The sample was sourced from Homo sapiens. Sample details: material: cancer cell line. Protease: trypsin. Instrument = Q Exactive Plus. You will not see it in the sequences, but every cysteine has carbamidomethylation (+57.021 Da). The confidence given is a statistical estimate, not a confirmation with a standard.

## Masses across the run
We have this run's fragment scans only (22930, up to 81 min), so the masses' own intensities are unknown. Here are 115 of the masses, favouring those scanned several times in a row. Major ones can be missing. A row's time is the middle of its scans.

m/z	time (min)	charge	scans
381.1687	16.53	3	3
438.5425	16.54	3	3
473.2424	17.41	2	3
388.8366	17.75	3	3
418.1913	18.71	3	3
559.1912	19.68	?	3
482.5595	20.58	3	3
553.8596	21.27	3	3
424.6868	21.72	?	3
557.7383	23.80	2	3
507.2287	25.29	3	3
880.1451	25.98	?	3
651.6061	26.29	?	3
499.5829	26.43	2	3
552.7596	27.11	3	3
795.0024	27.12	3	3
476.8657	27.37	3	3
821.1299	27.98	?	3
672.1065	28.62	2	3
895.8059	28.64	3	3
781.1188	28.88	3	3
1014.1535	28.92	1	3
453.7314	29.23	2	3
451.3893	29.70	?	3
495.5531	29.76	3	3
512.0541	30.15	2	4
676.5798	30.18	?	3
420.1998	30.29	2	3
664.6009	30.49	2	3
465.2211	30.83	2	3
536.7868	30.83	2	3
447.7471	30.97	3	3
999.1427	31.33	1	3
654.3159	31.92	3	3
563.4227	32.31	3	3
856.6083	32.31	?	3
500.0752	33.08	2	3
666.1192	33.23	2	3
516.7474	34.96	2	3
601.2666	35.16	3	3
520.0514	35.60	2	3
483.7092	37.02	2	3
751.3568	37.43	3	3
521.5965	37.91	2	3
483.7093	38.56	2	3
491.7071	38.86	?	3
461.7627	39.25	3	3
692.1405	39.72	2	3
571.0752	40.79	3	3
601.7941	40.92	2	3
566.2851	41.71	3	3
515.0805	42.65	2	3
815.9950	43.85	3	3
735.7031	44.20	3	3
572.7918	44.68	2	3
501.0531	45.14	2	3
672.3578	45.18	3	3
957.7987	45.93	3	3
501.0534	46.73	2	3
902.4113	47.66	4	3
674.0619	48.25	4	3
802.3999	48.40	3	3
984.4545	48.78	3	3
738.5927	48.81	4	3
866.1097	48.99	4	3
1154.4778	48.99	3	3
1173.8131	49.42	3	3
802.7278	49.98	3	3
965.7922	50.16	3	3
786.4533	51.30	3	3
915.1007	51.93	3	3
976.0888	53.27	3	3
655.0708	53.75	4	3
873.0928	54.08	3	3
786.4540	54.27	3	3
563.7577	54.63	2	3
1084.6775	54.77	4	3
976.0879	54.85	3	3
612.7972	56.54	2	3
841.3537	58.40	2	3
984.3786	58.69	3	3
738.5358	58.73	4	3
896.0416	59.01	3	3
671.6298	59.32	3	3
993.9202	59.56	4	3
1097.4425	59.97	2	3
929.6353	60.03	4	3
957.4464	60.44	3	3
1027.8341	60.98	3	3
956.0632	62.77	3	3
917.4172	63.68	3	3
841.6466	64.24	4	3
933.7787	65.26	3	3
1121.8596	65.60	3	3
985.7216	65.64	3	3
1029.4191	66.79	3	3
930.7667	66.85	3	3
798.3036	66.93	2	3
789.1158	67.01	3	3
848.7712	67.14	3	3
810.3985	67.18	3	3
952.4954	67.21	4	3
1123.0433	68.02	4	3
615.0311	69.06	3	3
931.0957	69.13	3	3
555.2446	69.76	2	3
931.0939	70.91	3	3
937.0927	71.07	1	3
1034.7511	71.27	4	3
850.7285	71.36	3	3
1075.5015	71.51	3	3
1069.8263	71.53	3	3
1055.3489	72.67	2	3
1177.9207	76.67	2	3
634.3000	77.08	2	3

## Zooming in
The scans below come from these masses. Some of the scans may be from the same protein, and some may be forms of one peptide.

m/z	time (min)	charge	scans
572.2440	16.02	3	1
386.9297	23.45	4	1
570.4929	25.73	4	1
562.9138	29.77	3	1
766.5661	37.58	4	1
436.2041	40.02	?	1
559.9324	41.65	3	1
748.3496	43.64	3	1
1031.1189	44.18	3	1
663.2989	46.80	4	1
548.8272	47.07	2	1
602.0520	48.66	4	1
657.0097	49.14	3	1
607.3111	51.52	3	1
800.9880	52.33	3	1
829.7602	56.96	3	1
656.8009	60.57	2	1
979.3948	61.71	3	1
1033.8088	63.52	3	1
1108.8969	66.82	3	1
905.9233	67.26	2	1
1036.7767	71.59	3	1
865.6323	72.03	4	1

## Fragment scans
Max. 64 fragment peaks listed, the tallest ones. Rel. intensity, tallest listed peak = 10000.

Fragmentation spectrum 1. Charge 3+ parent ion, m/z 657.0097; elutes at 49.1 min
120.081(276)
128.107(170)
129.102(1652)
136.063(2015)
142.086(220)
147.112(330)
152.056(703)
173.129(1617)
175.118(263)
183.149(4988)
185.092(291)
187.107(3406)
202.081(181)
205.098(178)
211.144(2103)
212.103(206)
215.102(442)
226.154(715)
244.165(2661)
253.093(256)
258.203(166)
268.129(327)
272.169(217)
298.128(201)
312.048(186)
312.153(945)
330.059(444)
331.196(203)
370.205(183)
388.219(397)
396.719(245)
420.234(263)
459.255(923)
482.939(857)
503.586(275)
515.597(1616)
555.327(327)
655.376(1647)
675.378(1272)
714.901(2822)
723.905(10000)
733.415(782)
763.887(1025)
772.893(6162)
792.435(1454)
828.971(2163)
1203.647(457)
Top hit: DVPLPSTIRPAS(+79.97)PVAGSPK - high / DVPLPS(+79.97)TIRPASPVAGSPK - very low
These differ only in where the modification sits.
From: Bifunctional coenzyme A synthase (COASY, Q13057)
Peak annotations for the first candidate:
147.112	y1 +K
244.165	y2 +P
331.196	y3 +S
388.219	y4 +G
459.255	y5 +A
655.376	y7 +PV
772.893	y15++
215.102	b2 +DV
312.153	b3 +P
129.102	y1-H2O
226.154	y2-H2O
370.205	y4-H2O
675.378	y14-H3PO4++
723.905	y15-H3PO4++
763.887	y15-H2O++
828.971	y17-H3PO4++
187.107	a2
183.149	int. PL-CO
185.092	int. PS
211.144	int. PL
555.327	int. PSTIR

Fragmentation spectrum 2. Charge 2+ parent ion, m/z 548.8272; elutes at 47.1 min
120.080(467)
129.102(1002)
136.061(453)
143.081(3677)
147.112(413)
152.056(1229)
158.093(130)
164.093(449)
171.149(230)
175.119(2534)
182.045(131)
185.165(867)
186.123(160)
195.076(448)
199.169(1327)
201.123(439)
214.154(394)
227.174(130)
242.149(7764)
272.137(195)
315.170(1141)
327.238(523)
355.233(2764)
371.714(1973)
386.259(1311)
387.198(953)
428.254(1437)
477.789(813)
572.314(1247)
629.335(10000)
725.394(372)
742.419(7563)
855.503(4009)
Top hit: QLLHKDKSK - very low
From: Histone deacetylase 7 (HDAC7, Q8WUI4), if the peptide is right
Peak annotations:
147.112	y1 +K
742.419	y6
371.714	y6++
855.503	y7 +L
428.254	y7++
242.149	b2 +QL
355.233	b3 +L
129.102	y1-H2O
725.394	y6-NH3
214.154	a2
327.238	a3
227.174	int. LL

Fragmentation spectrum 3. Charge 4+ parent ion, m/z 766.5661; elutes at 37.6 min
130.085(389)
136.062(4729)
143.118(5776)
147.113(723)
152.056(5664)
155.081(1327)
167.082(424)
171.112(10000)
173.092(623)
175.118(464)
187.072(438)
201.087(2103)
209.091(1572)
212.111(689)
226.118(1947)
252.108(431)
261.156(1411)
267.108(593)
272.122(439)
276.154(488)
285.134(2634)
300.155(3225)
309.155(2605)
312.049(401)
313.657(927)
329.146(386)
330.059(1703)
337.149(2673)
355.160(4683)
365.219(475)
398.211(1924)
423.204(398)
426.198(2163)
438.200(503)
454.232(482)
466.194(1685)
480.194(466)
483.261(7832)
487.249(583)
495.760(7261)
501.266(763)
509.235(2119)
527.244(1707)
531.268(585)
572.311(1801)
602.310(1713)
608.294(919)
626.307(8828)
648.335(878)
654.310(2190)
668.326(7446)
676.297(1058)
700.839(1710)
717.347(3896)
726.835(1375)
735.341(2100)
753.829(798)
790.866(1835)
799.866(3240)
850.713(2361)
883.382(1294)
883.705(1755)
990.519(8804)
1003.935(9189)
Top hit: VAEPGAEATSS(+79.97)TGEES(+79.97)GSEHPPAVPMHNK - very low / VAEPGAEATS(+79.97)STGEES(+79.97)GSEHPPAVPMHNK - very low / VAEPGAEAT(+79.97)SSTGEES(+79.97)GSEHPPAVPMHNK - very low / VAEPGAEATSST(+79.97)GEES(+79.97)GSEHPPAVPMHNK - very low
These differ only in where the modification sits.
From: Ribosomal RNA processing protein 1 homolog B (RRP1B, Q14684), if the peptide is right
Peak annotations for the first candidate:
147.113	y1 +K
261.156	y2 +N
398.211	y3 +H
626.307	y5 +PM
313.657	y5++
990.519	y9
495.760	y9++
700.839	y13++
171.112	b2 +VA
300.155	b3 +E
454.232	b5 +PG
654.310	b7 +AE
130.085	y1-NH3
487.249	y9-NH3++
799.866	y15-H3PO4++
143.118	a2
226.118	int. PGA
272.122	int. AEA
329.146	int. GAEA
355.160	int. AEPG
365.219	int. PPAV
426.198	int. PGAEA
527.244	int. PGAEAT

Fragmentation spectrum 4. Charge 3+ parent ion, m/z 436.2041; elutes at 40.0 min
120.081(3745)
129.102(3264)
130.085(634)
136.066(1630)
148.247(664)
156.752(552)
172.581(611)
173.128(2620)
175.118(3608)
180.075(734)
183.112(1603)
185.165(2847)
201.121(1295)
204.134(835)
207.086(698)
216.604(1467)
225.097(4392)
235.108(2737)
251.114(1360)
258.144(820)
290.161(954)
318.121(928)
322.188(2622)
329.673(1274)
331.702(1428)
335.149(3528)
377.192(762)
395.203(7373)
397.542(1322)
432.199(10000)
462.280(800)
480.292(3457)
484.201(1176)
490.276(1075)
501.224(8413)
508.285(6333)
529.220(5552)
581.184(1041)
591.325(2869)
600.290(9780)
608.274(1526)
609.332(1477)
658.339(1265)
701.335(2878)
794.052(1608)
Top hit: HSLGLTVS(+79.97)PCR - very high
From: Uncharacterized protein C14orf93 (C14orf93, Q9H972)
Peak annotations:
175.118	y1 +R
335.149	y2 +C
432.199	y3 +P
216.604	y3++
225.097	b2 +HS
395.203	b4 +LG
508.285	b5 +L
609.332	b6 +T
318.121	y2-NH3
501.224	y4-H3PO4
581.184	y4-H2O
251.114	y4-H3PO4++
600.290	y5-H3PO4
701.335	y6-H3PO4
207.086	b2-H2O
377.192	b4-H2O
490.276	b5-H2O
591.325	b6-H2O
480.292	a5
173.128	int. SL-CO
183.112	int. SL-H2O
201.121	int. SL
258.144	int. SLG

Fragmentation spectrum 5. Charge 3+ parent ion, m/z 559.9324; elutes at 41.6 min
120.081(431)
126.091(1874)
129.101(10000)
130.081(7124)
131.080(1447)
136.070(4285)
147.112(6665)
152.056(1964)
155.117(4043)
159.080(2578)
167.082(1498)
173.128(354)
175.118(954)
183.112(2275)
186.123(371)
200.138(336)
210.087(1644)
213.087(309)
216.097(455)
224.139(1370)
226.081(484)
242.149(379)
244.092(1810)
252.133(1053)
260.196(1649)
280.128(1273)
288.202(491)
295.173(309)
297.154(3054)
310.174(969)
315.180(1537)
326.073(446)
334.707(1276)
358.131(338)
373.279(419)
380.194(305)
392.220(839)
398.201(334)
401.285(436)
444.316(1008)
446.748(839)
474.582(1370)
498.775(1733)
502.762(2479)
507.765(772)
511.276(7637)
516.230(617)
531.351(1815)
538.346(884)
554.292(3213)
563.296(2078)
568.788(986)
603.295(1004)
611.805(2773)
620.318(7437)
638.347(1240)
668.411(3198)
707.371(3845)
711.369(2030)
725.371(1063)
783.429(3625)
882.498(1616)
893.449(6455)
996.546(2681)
Top hit: ASS(+79.97)LNENVDHSALLK - high
From: Neurabin-2 (PPP1R9B, Q96SB3)
Peak annotations:
147.112	y1 +K
260.196	y2 +L
373.279	y3 +L
444.316	y4 +A
531.351	y5 +S
668.411	y6 +H
334.707	y6++
783.429	y7 +D
392.220	y7++
882.498	y8 +V
996.546	y9 +N
498.775	y9++
563.296	y10++ +E
620.318	y11++ +N
326.073	b3 +ASS(+79.97)
129.101	y1-H2O
554.292	y10-H2O++
611.805	y11-NH3++
711.369	y13-H3PO4++
131.080	a2

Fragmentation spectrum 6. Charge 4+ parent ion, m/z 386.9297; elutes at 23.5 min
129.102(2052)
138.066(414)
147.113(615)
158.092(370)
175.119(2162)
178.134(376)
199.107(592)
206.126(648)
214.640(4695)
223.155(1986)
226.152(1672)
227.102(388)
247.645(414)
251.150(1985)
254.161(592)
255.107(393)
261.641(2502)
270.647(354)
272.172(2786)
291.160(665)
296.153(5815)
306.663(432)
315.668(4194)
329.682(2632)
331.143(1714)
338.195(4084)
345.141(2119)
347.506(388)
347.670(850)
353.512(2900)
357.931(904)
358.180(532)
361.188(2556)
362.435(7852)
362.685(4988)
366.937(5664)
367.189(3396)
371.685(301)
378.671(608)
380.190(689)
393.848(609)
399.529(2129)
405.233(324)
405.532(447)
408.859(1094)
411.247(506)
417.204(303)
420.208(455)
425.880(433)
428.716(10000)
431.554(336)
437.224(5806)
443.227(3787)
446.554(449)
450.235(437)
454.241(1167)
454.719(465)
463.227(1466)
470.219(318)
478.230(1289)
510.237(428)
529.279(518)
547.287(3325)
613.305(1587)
Top hit: HLDRS(+79.97)PESDRPR - very high
From: RNA-binding protein 15 (RBM15, Q96T37)
Peak annotations:
175.119	y1 +R
272.172	y2 +P
214.640	y3++ +R
315.668	y5++ +SD
380.190	y6++ +E
428.716	y7++ +P
393.848	y9+++ +RS(+79.97)
251.150	b2 +HL
261.641	b4++ +DR
345.141	b5++ +S(+79.97)
158.092	y1-NH3
254.161	y2-H2O
411.247	y3-NH3
206.126	y3-NH3++
613.305	y5-NH3
306.663	y5-H2O++
420.208	y7-NH3++
463.227	y8-H3PO4++
296.153	b5-H3PO4++
223.155	a2
362.435	parent-H3PO4++++
199.107	int. PE-CO
227.102	int. PE
362.685	parent-H3PO4++++ M+1

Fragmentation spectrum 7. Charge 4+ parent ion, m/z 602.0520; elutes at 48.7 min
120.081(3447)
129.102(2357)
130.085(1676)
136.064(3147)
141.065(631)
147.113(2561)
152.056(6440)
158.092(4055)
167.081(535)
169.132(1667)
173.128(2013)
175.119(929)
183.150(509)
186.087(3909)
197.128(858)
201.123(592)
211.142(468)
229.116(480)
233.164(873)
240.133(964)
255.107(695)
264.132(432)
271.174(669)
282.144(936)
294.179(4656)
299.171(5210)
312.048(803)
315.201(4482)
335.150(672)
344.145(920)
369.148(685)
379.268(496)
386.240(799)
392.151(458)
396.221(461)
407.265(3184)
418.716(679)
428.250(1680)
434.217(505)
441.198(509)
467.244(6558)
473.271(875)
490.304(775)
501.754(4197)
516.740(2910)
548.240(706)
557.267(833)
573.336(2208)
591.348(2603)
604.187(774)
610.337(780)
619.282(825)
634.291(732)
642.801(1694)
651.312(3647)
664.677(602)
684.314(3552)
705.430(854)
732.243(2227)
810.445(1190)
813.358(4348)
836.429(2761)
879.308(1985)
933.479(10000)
Top hit: NALPPVLTTVNGQS(+79.97)PPEHSAPAK - very high
From: La-related protein 1 (LARP1, Q6PKG0)
Peak annotations:
147.113	y1 +K
315.201	y3 +PA
386.240	y4 +A
473.271	y5 +S
610.337	y6 +H
836.429	y8 +PE
418.716	y8++
933.479	y9 +P
467.244	y9++
186.087	b2 +NA
299.171	b3 +L
396.221	b4 +P
705.430	b7 +PVL
129.102	y1-H2O
130.085	y1-NH3
201.123	y2-NH3
501.754	y10-H3PO4++
651.312	y13-H3PO4++
282.144	b3-NH3
158.092	a2
271.174	a3
169.132	int. PV-CO
183.150	int. LP-CO
197.128	int. PV
211.142	int. LP
240.133	int. APA
294.179	int. PPV
407.265	int. LPPV
619.282	int. PPEHSA

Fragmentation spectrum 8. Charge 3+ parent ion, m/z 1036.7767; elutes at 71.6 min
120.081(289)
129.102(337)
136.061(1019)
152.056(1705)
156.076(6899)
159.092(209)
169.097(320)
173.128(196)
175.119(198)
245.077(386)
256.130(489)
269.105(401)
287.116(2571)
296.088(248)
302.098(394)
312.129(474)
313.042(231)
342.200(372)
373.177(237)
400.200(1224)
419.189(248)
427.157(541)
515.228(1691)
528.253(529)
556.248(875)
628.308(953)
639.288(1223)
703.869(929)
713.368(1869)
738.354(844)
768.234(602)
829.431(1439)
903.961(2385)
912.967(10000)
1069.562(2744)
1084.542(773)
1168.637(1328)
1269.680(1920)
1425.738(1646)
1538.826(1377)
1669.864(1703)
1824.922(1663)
Top hit: GGQS(+79.97)DDDEDEGVPASYHTVSLQLLDLMH - high
From: Isoform 2 of Golgi-specific brefeldin A-resistance guanine nucleotide exchange factor 1 (GBF1, Q92538-2)
Peak annotations:
156.076	y1 +H
287.116	y2 +M
400.200	y3 +L
515.228	y4 +D
628.308	y5 +L
1069.562	y9
1168.637	y10 +V
1269.680	y11 +T
703.869	y12++ +H
1824.922	y16
912.967	y16++
269.105	y2-H2O
903.961	y16-H2O++
312.129	b4-H3PO4
427.157	b5-H3PO4
169.097	int. PA
245.077	int. DE
256.130	int. PAS
302.098	int. DEG
342.200	int. LLD
419.189	int. PASY
556.248	int. PASYH

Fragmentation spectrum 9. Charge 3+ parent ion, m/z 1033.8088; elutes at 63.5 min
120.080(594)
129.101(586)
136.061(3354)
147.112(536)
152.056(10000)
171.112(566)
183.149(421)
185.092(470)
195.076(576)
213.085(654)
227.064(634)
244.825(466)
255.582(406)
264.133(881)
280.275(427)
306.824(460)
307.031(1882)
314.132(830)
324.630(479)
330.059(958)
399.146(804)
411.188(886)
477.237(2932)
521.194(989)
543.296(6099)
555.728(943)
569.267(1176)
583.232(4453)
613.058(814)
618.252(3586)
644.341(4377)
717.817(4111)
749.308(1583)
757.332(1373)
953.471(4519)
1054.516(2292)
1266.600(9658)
Top hit: PSPEGDPS(+79.97)PPPPPMSALVPDTPPDTPPAMK - high
From: MAP7 domain-containing protein 1 (MAP7D1, Q3KQU3)
Peak annotations:
147.112	y1 +K
543.296	y5
644.341	y6 +T
953.471	y9 +PPD
477.237	y9++
1054.516	y10 +T
1266.600	y12 +PD
185.092	b2 +PS
411.188	b4 +PE
583.232	b6 +GD
129.101	y1-H2O
264.133	b3-H2O
749.308	b8-H3PO4
213.085	int. DP
314.132	int. SPE

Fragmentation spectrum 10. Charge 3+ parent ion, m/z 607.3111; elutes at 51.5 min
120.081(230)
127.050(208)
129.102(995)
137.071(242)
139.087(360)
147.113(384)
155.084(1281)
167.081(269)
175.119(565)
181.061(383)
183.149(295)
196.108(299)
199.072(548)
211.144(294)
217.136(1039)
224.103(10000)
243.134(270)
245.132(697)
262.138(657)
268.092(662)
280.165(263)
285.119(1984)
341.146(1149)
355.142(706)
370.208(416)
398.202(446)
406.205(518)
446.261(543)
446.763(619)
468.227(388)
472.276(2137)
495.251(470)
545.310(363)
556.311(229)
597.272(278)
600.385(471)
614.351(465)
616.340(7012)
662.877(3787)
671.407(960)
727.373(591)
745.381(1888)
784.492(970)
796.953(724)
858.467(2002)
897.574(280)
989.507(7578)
Top hit: SQS(+79.97)LPGADSLLAKPIDK - moderate / S(+79.97)QSLPGADSLLAKPIDK - very low
These differ only in where the modification sits.
From: Transformation/transcription domain-associated protein (TRRAP, Q9Y4A5)
Peak annotations for the first candidate:
147.113	y1 +K
262.138	y2 +D
472.276	y4 +PI
671.407	y6 +AK
784.492	y7 +L
897.574	y8 +L
614.351	y12++
662.877	y13++ +P
129.102	y1-H2O
199.072	b2-NH3
285.119	b3-H3PO4
398.202	b4-H3PO4
495.251	b5-H3PO4
341.146	int. PGAD

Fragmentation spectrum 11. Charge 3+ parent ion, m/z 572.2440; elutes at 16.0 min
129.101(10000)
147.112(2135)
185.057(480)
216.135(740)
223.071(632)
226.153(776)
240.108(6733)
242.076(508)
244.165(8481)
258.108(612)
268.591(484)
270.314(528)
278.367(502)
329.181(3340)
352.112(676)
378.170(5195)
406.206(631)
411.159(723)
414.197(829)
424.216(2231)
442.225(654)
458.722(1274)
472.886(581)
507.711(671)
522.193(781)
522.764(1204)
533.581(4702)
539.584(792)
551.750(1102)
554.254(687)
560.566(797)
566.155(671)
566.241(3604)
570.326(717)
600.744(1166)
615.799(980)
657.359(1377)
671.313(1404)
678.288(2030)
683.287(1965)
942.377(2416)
Top hit: EQEKGEGSDSKES(+79.97)PK - very high
From: La-related protein 1 (LARP1, Q6PKG0)
Peak annotations:
147.112	y1 +K
244.165	y2 +P
411.159	y3 +S(+79.97)
378.170	y6++ +SKE
507.711	y9++ +GSD
600.744	y11++ +GE
258.108	b2 +EQ
129.101	y1-H2O
226.153	y2-H2O
442.225	y4-H3PO4
522.193	y4-H2O
570.326	y5-H3PO4
657.359	y6-H3PO4
329.181	y6-H3PO4++
458.722	y9-H3PO4++
551.750	y11-H3PO4++
615.799	y12-H3PO4++
554.254	b5-H2O
683.287	b6-H2O
942.377	b9-H2O
539.584	parent-H3PO4+++
566.241	parent-H2O+++
216.135	int. SK

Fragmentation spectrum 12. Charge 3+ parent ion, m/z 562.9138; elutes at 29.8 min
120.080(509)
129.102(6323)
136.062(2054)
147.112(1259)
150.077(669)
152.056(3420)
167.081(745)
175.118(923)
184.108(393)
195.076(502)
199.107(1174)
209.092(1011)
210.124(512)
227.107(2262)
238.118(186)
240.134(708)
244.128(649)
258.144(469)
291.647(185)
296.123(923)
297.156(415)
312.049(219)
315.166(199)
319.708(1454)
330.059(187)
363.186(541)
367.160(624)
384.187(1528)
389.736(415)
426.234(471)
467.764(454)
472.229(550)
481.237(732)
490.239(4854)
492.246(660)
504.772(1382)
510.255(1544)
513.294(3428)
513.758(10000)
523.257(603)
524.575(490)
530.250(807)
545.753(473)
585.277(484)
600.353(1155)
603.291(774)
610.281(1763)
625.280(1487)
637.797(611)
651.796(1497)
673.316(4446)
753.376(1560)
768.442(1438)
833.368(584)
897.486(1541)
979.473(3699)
Top hit: DKAS(+79.97)PEPEKDFSEK - very high
From: MYND-type zinc finger-containing chromatin reader ZMYND8 (ZMYND8, Q9ULU4)
Peak annotations:
147.112	y1 +K
363.186	y3 +SE
510.255	y4 +F
625.280	y5 +D
753.376	y6 +K
979.473	y8 +PE
490.239	y8++
603.291	y10++ +PE
244.128	b2 +DK
315.166	b3 +A
129.102	y1-H2O
258.144	y2-H2O
492.246	y4-H2O
545.753	y9-H2O++
637.797	y11-H3PO4++
673.316	y12-H3PO4++
297.156	b3-H2O
384.187	b4-H3PO4
481.237	b5-H3PO4
610.281	b6-H3PO4
530.250	parent-H3PO4+++
120.080	imm F

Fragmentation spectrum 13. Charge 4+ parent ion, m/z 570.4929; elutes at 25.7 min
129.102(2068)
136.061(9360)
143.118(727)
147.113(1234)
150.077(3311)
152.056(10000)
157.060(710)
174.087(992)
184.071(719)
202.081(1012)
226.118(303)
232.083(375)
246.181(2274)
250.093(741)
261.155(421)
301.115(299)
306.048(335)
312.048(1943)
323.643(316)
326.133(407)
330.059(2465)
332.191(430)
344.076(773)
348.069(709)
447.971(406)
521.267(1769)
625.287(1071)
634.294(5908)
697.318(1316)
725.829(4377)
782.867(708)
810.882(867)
Top hit: NSGSSQGLGGS(+79.97)PGSHSHTTMANK - moderate
From: SH3 domain-binding protein 1 (SH3BP1, Q9Y3L3) (or a close relative), if the peptide is right
Peak annotations:
147.113	y1 +K
261.155	y2 +N
332.191	y3 +A
634.294	y12++
202.081	b2 +NS
129.102	y1-H2O
625.287	y12-H2O++
697.318	y14-H3PO4++
725.829	y15-H3PO4++
810.882	y17-H3PO4++
184.071	b2-H2O
174.087	a2

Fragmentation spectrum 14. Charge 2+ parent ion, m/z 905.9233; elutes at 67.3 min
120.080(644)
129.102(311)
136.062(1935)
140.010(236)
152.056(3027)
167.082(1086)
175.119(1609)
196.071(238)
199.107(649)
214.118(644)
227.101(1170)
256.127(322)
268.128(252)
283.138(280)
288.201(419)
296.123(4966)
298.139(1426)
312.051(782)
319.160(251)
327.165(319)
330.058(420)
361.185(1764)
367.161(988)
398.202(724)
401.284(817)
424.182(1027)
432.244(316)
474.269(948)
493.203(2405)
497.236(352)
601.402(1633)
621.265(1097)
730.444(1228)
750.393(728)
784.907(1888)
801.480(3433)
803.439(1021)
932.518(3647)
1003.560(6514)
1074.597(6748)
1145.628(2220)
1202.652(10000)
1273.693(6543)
Top hit: unidentified

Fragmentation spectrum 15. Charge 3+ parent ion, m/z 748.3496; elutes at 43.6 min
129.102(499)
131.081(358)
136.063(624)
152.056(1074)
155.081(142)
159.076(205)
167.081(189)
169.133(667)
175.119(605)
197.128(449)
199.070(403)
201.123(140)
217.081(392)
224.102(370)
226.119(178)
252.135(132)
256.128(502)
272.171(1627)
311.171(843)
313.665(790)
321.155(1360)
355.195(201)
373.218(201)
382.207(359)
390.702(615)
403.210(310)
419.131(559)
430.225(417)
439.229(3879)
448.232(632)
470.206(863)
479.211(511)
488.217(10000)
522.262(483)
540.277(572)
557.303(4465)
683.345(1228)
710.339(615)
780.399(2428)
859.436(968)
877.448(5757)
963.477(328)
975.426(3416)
Top hit: SAPVNAGPSSLASEPPGS(+79.97)PSTPR - very high
From: Tonsoku-like protein (TONSL, Q96HA7)
Peak annotations:
175.119	y1 +R
272.171	y2 +P
373.218	y3 +T
557.303	y5 +PS
975.426	y9
488.217	y9++
159.076	b2 +SA
256.128	b3 +P
355.195	b4 +V
540.277	b6 +NA
313.665	y6-H3PO4++
683.345	y7-H3PO4
780.399	y8-H3PO4
390.702	y8-H3PO4++
877.448	y9-H3PO4
439.229	y9-H3PO4++
479.211	y9-H2O++
522.262	b6-H2O
131.081	a2
155.081	int. GP
169.133	int. PV-CO
197.128	int. PV
199.070	int. SE-H2O
201.123	int. SL
217.081	int. SE
226.119	int. AGP
252.135	int. PPG
311.171	int. PVN
382.207	int. APVN
419.131	int. PPGS(+79.97)

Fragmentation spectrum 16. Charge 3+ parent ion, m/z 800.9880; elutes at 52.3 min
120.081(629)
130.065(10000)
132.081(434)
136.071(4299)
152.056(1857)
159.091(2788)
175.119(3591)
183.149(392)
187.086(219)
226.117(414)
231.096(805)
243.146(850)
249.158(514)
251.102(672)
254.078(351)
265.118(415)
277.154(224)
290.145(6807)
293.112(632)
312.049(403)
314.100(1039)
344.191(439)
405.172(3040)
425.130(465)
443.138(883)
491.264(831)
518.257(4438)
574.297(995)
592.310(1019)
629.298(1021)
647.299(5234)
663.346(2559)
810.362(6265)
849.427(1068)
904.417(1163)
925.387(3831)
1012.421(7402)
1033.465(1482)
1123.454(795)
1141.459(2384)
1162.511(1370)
Top hit: KNTFTAWS(+79.97)DEESDYEIDDR - very high
From: La-related protein 1 (LARP1, Q6PKG0)
Peak annotations:
175.119	y1 +R
290.145	y2 +D
405.172	y3 +D
518.257	y4 +I
647.299	y5 +E
810.362	y6 +Y
925.387	y7 +D
1012.421	y8 +S
1141.459	y9 +E
243.146	b2 +KN
344.191	b3 +T
491.264	b4 +F
592.310	b5 +T
663.346	b6 +A
849.427	b7 +W
1123.454	y9-H2O
226.117	b2-NH3
574.297	b5-H2O
1033.465	b9-H3PO4
1162.511	b10-H3PO4
265.118	int. YE-CO
293.112	int. YE
120.081	imm F
159.091	imm W

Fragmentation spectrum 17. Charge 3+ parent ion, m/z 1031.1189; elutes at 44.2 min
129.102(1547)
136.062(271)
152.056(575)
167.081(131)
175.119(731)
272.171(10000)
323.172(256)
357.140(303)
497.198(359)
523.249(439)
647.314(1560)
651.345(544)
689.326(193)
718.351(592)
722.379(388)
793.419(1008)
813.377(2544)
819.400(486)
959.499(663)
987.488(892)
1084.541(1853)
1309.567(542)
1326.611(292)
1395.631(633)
Top hit: AAKPGPAEAPS(+79.97)PTAS(+79.97)PSGDASPPATAPYDPR - low / AAKPGPAEAPS(+79.97)PTASPSGDAS(+79.97)PPATAPYDPR - very low
These differ only in where the modification sits.
From: Zinc finger CCCH domain-containing protein 4 (ZC3H4, Q9UPT8), if the peptide is right
Peak annotations for the first candidate:
175.119	y1 +R
272.171	y2 +P
647.314	y5 +PYD
718.351	y6 +A
819.400	y7 +T
987.488	y9 +PA
1084.541	y10 +P
722.379	b8
793.419	b9 +A
1326.611	b14
959.499	b11-H3PO4
1395.631	b15-H3PO4
323.172	int. PGPA
357.140	int. PSGD
523.249	int. PGPAEA

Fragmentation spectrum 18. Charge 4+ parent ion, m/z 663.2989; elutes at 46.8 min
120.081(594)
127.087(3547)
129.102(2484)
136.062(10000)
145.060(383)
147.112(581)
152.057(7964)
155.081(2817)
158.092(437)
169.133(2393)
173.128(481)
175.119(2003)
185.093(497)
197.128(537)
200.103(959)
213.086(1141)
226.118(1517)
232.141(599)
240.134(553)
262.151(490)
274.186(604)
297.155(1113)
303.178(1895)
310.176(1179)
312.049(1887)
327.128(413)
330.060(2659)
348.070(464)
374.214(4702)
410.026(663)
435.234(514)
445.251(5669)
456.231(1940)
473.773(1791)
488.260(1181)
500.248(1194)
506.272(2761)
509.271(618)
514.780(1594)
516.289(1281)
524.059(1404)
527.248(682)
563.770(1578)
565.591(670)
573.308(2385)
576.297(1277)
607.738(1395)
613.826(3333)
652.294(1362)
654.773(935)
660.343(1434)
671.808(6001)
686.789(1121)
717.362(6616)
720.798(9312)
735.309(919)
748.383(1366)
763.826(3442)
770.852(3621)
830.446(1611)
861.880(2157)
Top hit: GPPDFSSDEEREPT(+79.97)PVLGSGAAAAGR - very low / GPPDFS(+79.97)SDEEREPTPVLGSGAAAAGR - very low / GPPDFSS(+79.97)DEEREPTPVLGSGAAAAGR - very low
These differ only in where the modification sits.
From: Lamina-associated polypeptide 2, isoforms beta/gamma (TMPO, P42167)
Peak annotations for the first candidate:
175.119	y1 +R
232.141	y2 +G
303.178	y3 +A
374.214	y4 +A
445.251	y5 +A
516.289	y6 +A
573.308	y7 +G
660.343	y8 +S
717.362	y9 +G
830.446	y10 +L
155.081	b2 +GP
158.092	y1-NH3
763.826	b14-H3PO4++
861.880	b16-H3PO4++
127.087	a2
200.103	int. GAA
120.081	imm F

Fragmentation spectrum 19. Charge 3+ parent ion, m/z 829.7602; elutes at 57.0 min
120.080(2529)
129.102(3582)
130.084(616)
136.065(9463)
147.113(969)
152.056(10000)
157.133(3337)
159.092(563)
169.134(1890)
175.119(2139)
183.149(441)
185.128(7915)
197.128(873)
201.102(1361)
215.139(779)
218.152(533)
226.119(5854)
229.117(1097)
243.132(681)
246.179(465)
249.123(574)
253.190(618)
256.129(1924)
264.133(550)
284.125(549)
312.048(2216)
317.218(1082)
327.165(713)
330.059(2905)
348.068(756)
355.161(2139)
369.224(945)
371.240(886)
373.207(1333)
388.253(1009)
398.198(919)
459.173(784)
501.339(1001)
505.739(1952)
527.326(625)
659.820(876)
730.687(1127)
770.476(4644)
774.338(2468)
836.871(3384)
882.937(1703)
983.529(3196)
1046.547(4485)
Top hit: IAIPQEAYNAVHVSGS(+79.97)PTALAAVK - low / IAIPQEAYNAVHVS(+79.97)GSPTALAAVK - low
These differ only in where the modification sits.
From: Transcriptional regulator QRICH1 (QRICH1, Q2TAL8)
Peak annotations for the first candidate:
147.113	y1 +K
246.179	y2 +V
317.218	y3 +A
388.253	y4 +A
501.339	y5 +L
770.476	y8 +PTA
882.937	y17++
730.687	y21+++
185.128	b2 +IA
129.102	y1-H2O
130.084	y1-NH3
1046.547	y21-H3PO4++
157.133	a2
355.161	int. PQE

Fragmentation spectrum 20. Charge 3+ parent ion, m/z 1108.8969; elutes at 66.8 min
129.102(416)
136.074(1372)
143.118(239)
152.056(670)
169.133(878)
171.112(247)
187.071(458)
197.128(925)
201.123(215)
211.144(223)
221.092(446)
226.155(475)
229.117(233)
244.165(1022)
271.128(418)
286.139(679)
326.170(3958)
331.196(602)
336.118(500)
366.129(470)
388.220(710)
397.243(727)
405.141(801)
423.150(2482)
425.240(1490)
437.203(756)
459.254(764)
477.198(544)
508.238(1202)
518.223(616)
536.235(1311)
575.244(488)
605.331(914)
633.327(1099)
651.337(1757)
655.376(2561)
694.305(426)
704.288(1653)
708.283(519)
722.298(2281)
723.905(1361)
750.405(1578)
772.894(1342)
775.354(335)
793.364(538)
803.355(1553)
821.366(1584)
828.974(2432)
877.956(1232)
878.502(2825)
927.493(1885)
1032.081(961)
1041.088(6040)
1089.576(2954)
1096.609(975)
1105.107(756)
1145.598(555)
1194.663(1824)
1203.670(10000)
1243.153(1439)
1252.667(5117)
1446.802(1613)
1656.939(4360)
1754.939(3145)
Against scan 1, the neutral mass is about 1355.66 Da heavier. Recurring here: that scan's y2, y3, y4, y5, y7 and y15++.
Top hit: SDYGIGEVPVEPLDVPLPSTIRPAS(+79.97)PVAGSPK - moderate / SDYGIGEVPVEPLDVPLPS(+79.97)TIRPASPVAGSPK - very low
These differ only in where the modification sits.
From: Bifunctional coenzyme A synthase (COASY, Q13057)
Peak annotations for the first candidate:
244.165	y2 +PK
331.196	y3 +S
388.220	y4 +G
459.254	y5 +A
655.376	y7 +PV
772.894	y15++
877.956	y17++ +PL
927.493	y18++ +V
1252.667	y24++
366.129	b3 +SDY
423.150	b4 +G
536.235	b5 +I
722.298	b7 +GE
821.366	b8 +V
129.102	y1-H2O
226.155	y2-H2O
1446.802	y15-H3PO4
723.905	y15-H3PO4++
1656.939	y17-H3PO4
828.974	y17-H3PO4++
878.502	y18-H3PO4++
1041.088	y21-H3PO4++
1145.598	y22-H2O++
1203.670	y24-H3PO4++
405.141	b4-H2O
518.223	b5-H2O
575.244	b6-H2O
704.288	b7-H2O
803.355	b8-H2O
1243.153	b24-H2O++
508.238	a5
694.305	a7
143.118	int. GI-CO
169.133	int. VP-CO
171.112	int. GI
187.071	int. GE
197.128	int. VP
201.123	int. EV-CO
211.144	int. PL
221.092	int. YG
229.117	int. EV
286.139	int. GEV
326.170	int. EVP
336.118	int. DYG
425.240	int. EVPV
651.337	int. PVEPLD
136.074	imm Y

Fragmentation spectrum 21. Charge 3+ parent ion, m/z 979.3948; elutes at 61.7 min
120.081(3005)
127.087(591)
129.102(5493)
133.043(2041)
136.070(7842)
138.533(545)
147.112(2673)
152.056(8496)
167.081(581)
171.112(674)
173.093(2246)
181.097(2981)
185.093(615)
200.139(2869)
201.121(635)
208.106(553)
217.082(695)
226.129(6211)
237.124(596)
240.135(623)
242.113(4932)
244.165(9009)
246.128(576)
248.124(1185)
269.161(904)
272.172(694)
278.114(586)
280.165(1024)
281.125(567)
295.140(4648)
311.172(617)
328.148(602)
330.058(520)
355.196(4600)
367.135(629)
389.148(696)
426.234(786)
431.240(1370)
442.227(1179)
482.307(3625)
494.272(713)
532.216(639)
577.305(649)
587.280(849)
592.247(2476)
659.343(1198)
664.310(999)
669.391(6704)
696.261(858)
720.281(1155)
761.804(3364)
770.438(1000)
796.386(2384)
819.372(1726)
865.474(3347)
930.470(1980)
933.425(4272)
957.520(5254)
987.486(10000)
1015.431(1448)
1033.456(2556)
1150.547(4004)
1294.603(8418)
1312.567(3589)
Top hit: TAS(+79.97)ISS(+79.97)S(+79.97)PSEGTPTVGSYGCTPQSLPK - very low / TAS(+79.97)ISS(+79.97)SPSEGT(+79.97)PTVGSYGCTPQSLPK - very low / TAS(+79.97)ISS(+79.97)SPS(+79.97)EGTPTVGSYGCTPQSLPK - very low / TAS(+79.97)IS(+79.97)SS(+79.97)PSEGTPTVGSYGCTPQSLPK - very low
These differ only in where the modification sits.
From: La-related protein 1 (LARP1, Q6PKG0), if the peptide is right
Peak annotations for the first candidate:
147.112	y1 +K
244.165	y2 +P
669.391	y6
770.438	y7 +T
930.470	y8 +C
987.486	y9 +G
1150.547	y10 +Y
1294.603	y12 +GS
796.386	y15++ +PTV
173.093	b2 +TA
129.102	y1-H2O
242.113	b3-H3PO4
355.196	b4-H3PO4
442.227	b5-H3PO4
426.234	int. PQSL
133.043	imm C(cam)

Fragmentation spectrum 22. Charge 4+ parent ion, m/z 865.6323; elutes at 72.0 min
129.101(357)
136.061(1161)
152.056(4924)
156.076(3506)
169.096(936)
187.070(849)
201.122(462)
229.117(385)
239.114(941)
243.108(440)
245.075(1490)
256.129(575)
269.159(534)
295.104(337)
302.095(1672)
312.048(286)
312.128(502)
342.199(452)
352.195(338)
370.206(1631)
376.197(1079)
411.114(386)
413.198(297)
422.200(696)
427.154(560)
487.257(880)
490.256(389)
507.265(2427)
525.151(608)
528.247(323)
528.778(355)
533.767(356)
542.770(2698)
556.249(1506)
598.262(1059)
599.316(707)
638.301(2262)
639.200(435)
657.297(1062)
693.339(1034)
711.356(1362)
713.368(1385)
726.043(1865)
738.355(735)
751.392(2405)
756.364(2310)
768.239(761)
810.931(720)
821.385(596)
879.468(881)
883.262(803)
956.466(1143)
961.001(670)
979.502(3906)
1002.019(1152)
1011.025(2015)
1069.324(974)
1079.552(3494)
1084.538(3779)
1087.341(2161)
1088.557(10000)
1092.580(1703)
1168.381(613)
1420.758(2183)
Against scan 8, this peptide measures about 351.19 Da heavier. Recurring here: scan 8's y1. Moved by the same mass, divided by the ion's charge: that scan's y2 to 638.301 (y5 here), y3 to 751.392 (y6 here), y5 to 979.502 (y8 here), y9 to 1420.758 (y12 here), y12++ to 879.468 (y15++ here).
Top hit: GGQS(+79.97)DDDEDEGVPASYHTVSLQLLDLMHTLH - high
From: Isoform 2 of Golgi-specific brefeldin A-resistance guanine nucleotide exchange factor 1 (GBF1, Q92538-2)
Peak annotations:
156.076	y1 +H
269.159	y2 +L
370.206	y3 +T
507.265	y4 +H
638.301	y5 +M
751.392	y6 +L
376.197	y6++
979.502	y8 +LD
490.256	y8++
1092.580	y9 +L
1420.758	y12 +SLQ
810.931	y14++ +TV
879.468	y15++ +H
961.001	y16++ +Y
1088.557	y19++ +PAS
726.043	y19+++
243.108	b3 +GGQ
352.195	y3-H2O
1079.552	y19-H2O++
312.128	b4-H3PO4
427.154	b5-H3PO4
1087.341	b11-H3PO4
169.096	int. PA
187.070	int. EG
201.122	int. TV
229.117	int. LD
239.114	int. HT
245.075	int. DE
256.129	int. PAS
302.095	int. DEG
342.199	int. LLD
556.249	int. PASYH
657.297	int. PASYHT

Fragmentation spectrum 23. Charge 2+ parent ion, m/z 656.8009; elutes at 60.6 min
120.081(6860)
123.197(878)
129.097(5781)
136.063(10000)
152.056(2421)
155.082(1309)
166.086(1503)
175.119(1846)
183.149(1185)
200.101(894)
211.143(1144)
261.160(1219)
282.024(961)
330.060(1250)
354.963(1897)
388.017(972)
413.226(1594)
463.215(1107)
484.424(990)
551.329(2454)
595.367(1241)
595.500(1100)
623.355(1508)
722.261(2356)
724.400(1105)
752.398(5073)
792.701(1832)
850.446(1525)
Top hit: GAAGRPLELS(+79.97)DF - high
From: Lamina-associated polypeptide 2, isoforms beta/gamma (TMPO, P42167)
Peak annotations:
166.086	y1 +F
200.101	b3 +GAA
413.226	b5 +GR
623.355	b7 +PL
752.398	b8 +E
463.215	y4-H3PO4
724.400	a8
120.081	imm F

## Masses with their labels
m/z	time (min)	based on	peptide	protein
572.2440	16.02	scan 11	EQEKGEGSDSKES(+79.97)PK	LARP1
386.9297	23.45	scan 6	HLDRS(+79.97)PESDRPR	RBM15
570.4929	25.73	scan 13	NSGSSQGLGGS(+79.97)PGSHSHTTMANK (uncertain)	SH3BP1 (or a close relative), if the peptide is right
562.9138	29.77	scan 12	DKAS(+79.97)PEPEKDFSEK	ZMYND8
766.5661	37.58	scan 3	VAEPGAEATSS(+79.97)TGEES(+79.97)GSEHPPAVPMHNK (only a guess)	RRP1B, if the peptide is right
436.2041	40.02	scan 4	HSLGLTVS(+79.97)PCR	C14orf93
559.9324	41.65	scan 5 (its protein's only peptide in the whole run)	ASS(+79.97)LNENVDHSALLK	PPP1R9B (rests on one peptide)
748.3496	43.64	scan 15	SAPVNAGPSSLASEPPGS(+79.97)PSTPR	TONSL
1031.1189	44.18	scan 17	AAKPGPAEAPS(+79.97)PTAS(+79.97)PSGDASPPATAPYDPR (uncertain)	ZC3H4, if the peptide is right
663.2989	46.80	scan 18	GPPDFSSDEEREPT(+79.97)PVLGSGAAAAGR (site uncertain)	TMPO
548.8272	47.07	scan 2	QLLHKDKSK (only a guess)	HDAC7, if the peptide is right
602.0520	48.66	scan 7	NALPPVLTTVNGQS(+79.97)PPEHSAPAK	LARP1
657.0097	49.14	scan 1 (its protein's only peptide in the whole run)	DVPLPSTIRPAS(+79.97)PVAGSPK (site uncertain)	COASY (rests on one peptide)
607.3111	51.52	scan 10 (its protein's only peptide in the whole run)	SQS(+79.97)LPGADSLLAKPIDK (site uncertain)	TRRAP (rests on one peptide)
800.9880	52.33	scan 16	KNTFTAWS(+79.97)DEESDYEIDDR	LARP1
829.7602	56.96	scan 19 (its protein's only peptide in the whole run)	IAIPQEAYNAVHVSGS(+79.97)PTALAAVK (site uncertain)	QRICH1 (rests on one peptide)
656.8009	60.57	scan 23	GAAGRPLELS(+79.97)DF	TMPO
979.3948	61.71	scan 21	TAS(+79.97)ISS(+79.97)S(+79.97)PSEGTPTVGSYGCTPQSLPK (only a guess)	LARP1, if the peptide is right
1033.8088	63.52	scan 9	PSPEGDPS(+79.97)PPPPPMSALVPDTPPDTPPAMK	MAP7D1
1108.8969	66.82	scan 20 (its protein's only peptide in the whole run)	SDYGIGEVPVEPLDVPLPSTIRPAS(+79.97)PVAGSPK (site uncertain)	COASY (rests on one peptide)
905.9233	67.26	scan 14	no label	-
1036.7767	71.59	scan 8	GGQS(+79.97)DDDEDEGVPASYHTVSLQLLDLMH	GBF1
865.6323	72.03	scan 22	GGQS(+79.97)DDDEDEGVPASYHTVSLQLLDLMHTLH	GBF1

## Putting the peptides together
- Scans 1 and 20: 2 peptides of Bifunctional coenzyme A synthase (COASY, Q13057). These scans cover residues 154-185 of its 564 residues.
- Scans 7, 11 and 16: 3 peptides of La-related protein 1 (LARP1, Q6PKG0). These scans cover residues 130-152, 208-222 and 620-638 of its 1096 residues. Scan 21 may belong here too.
- Scans 8 and 22: 2 peptides of Isoform 2 of Golgi-specific brefeldin A-resistance guanine nucleotide exchange factor 1 (GBF1, Q92538-2). These scans cover residues 1473-1503 of its 1856 residues.
- Scans 18 and 23: 2 peptides of Lamina-associated polypeptide 2, isoforms beta/gamma (TMPO, P42167). These scans cover residues 61-86 and 369-380 of its 454 residues.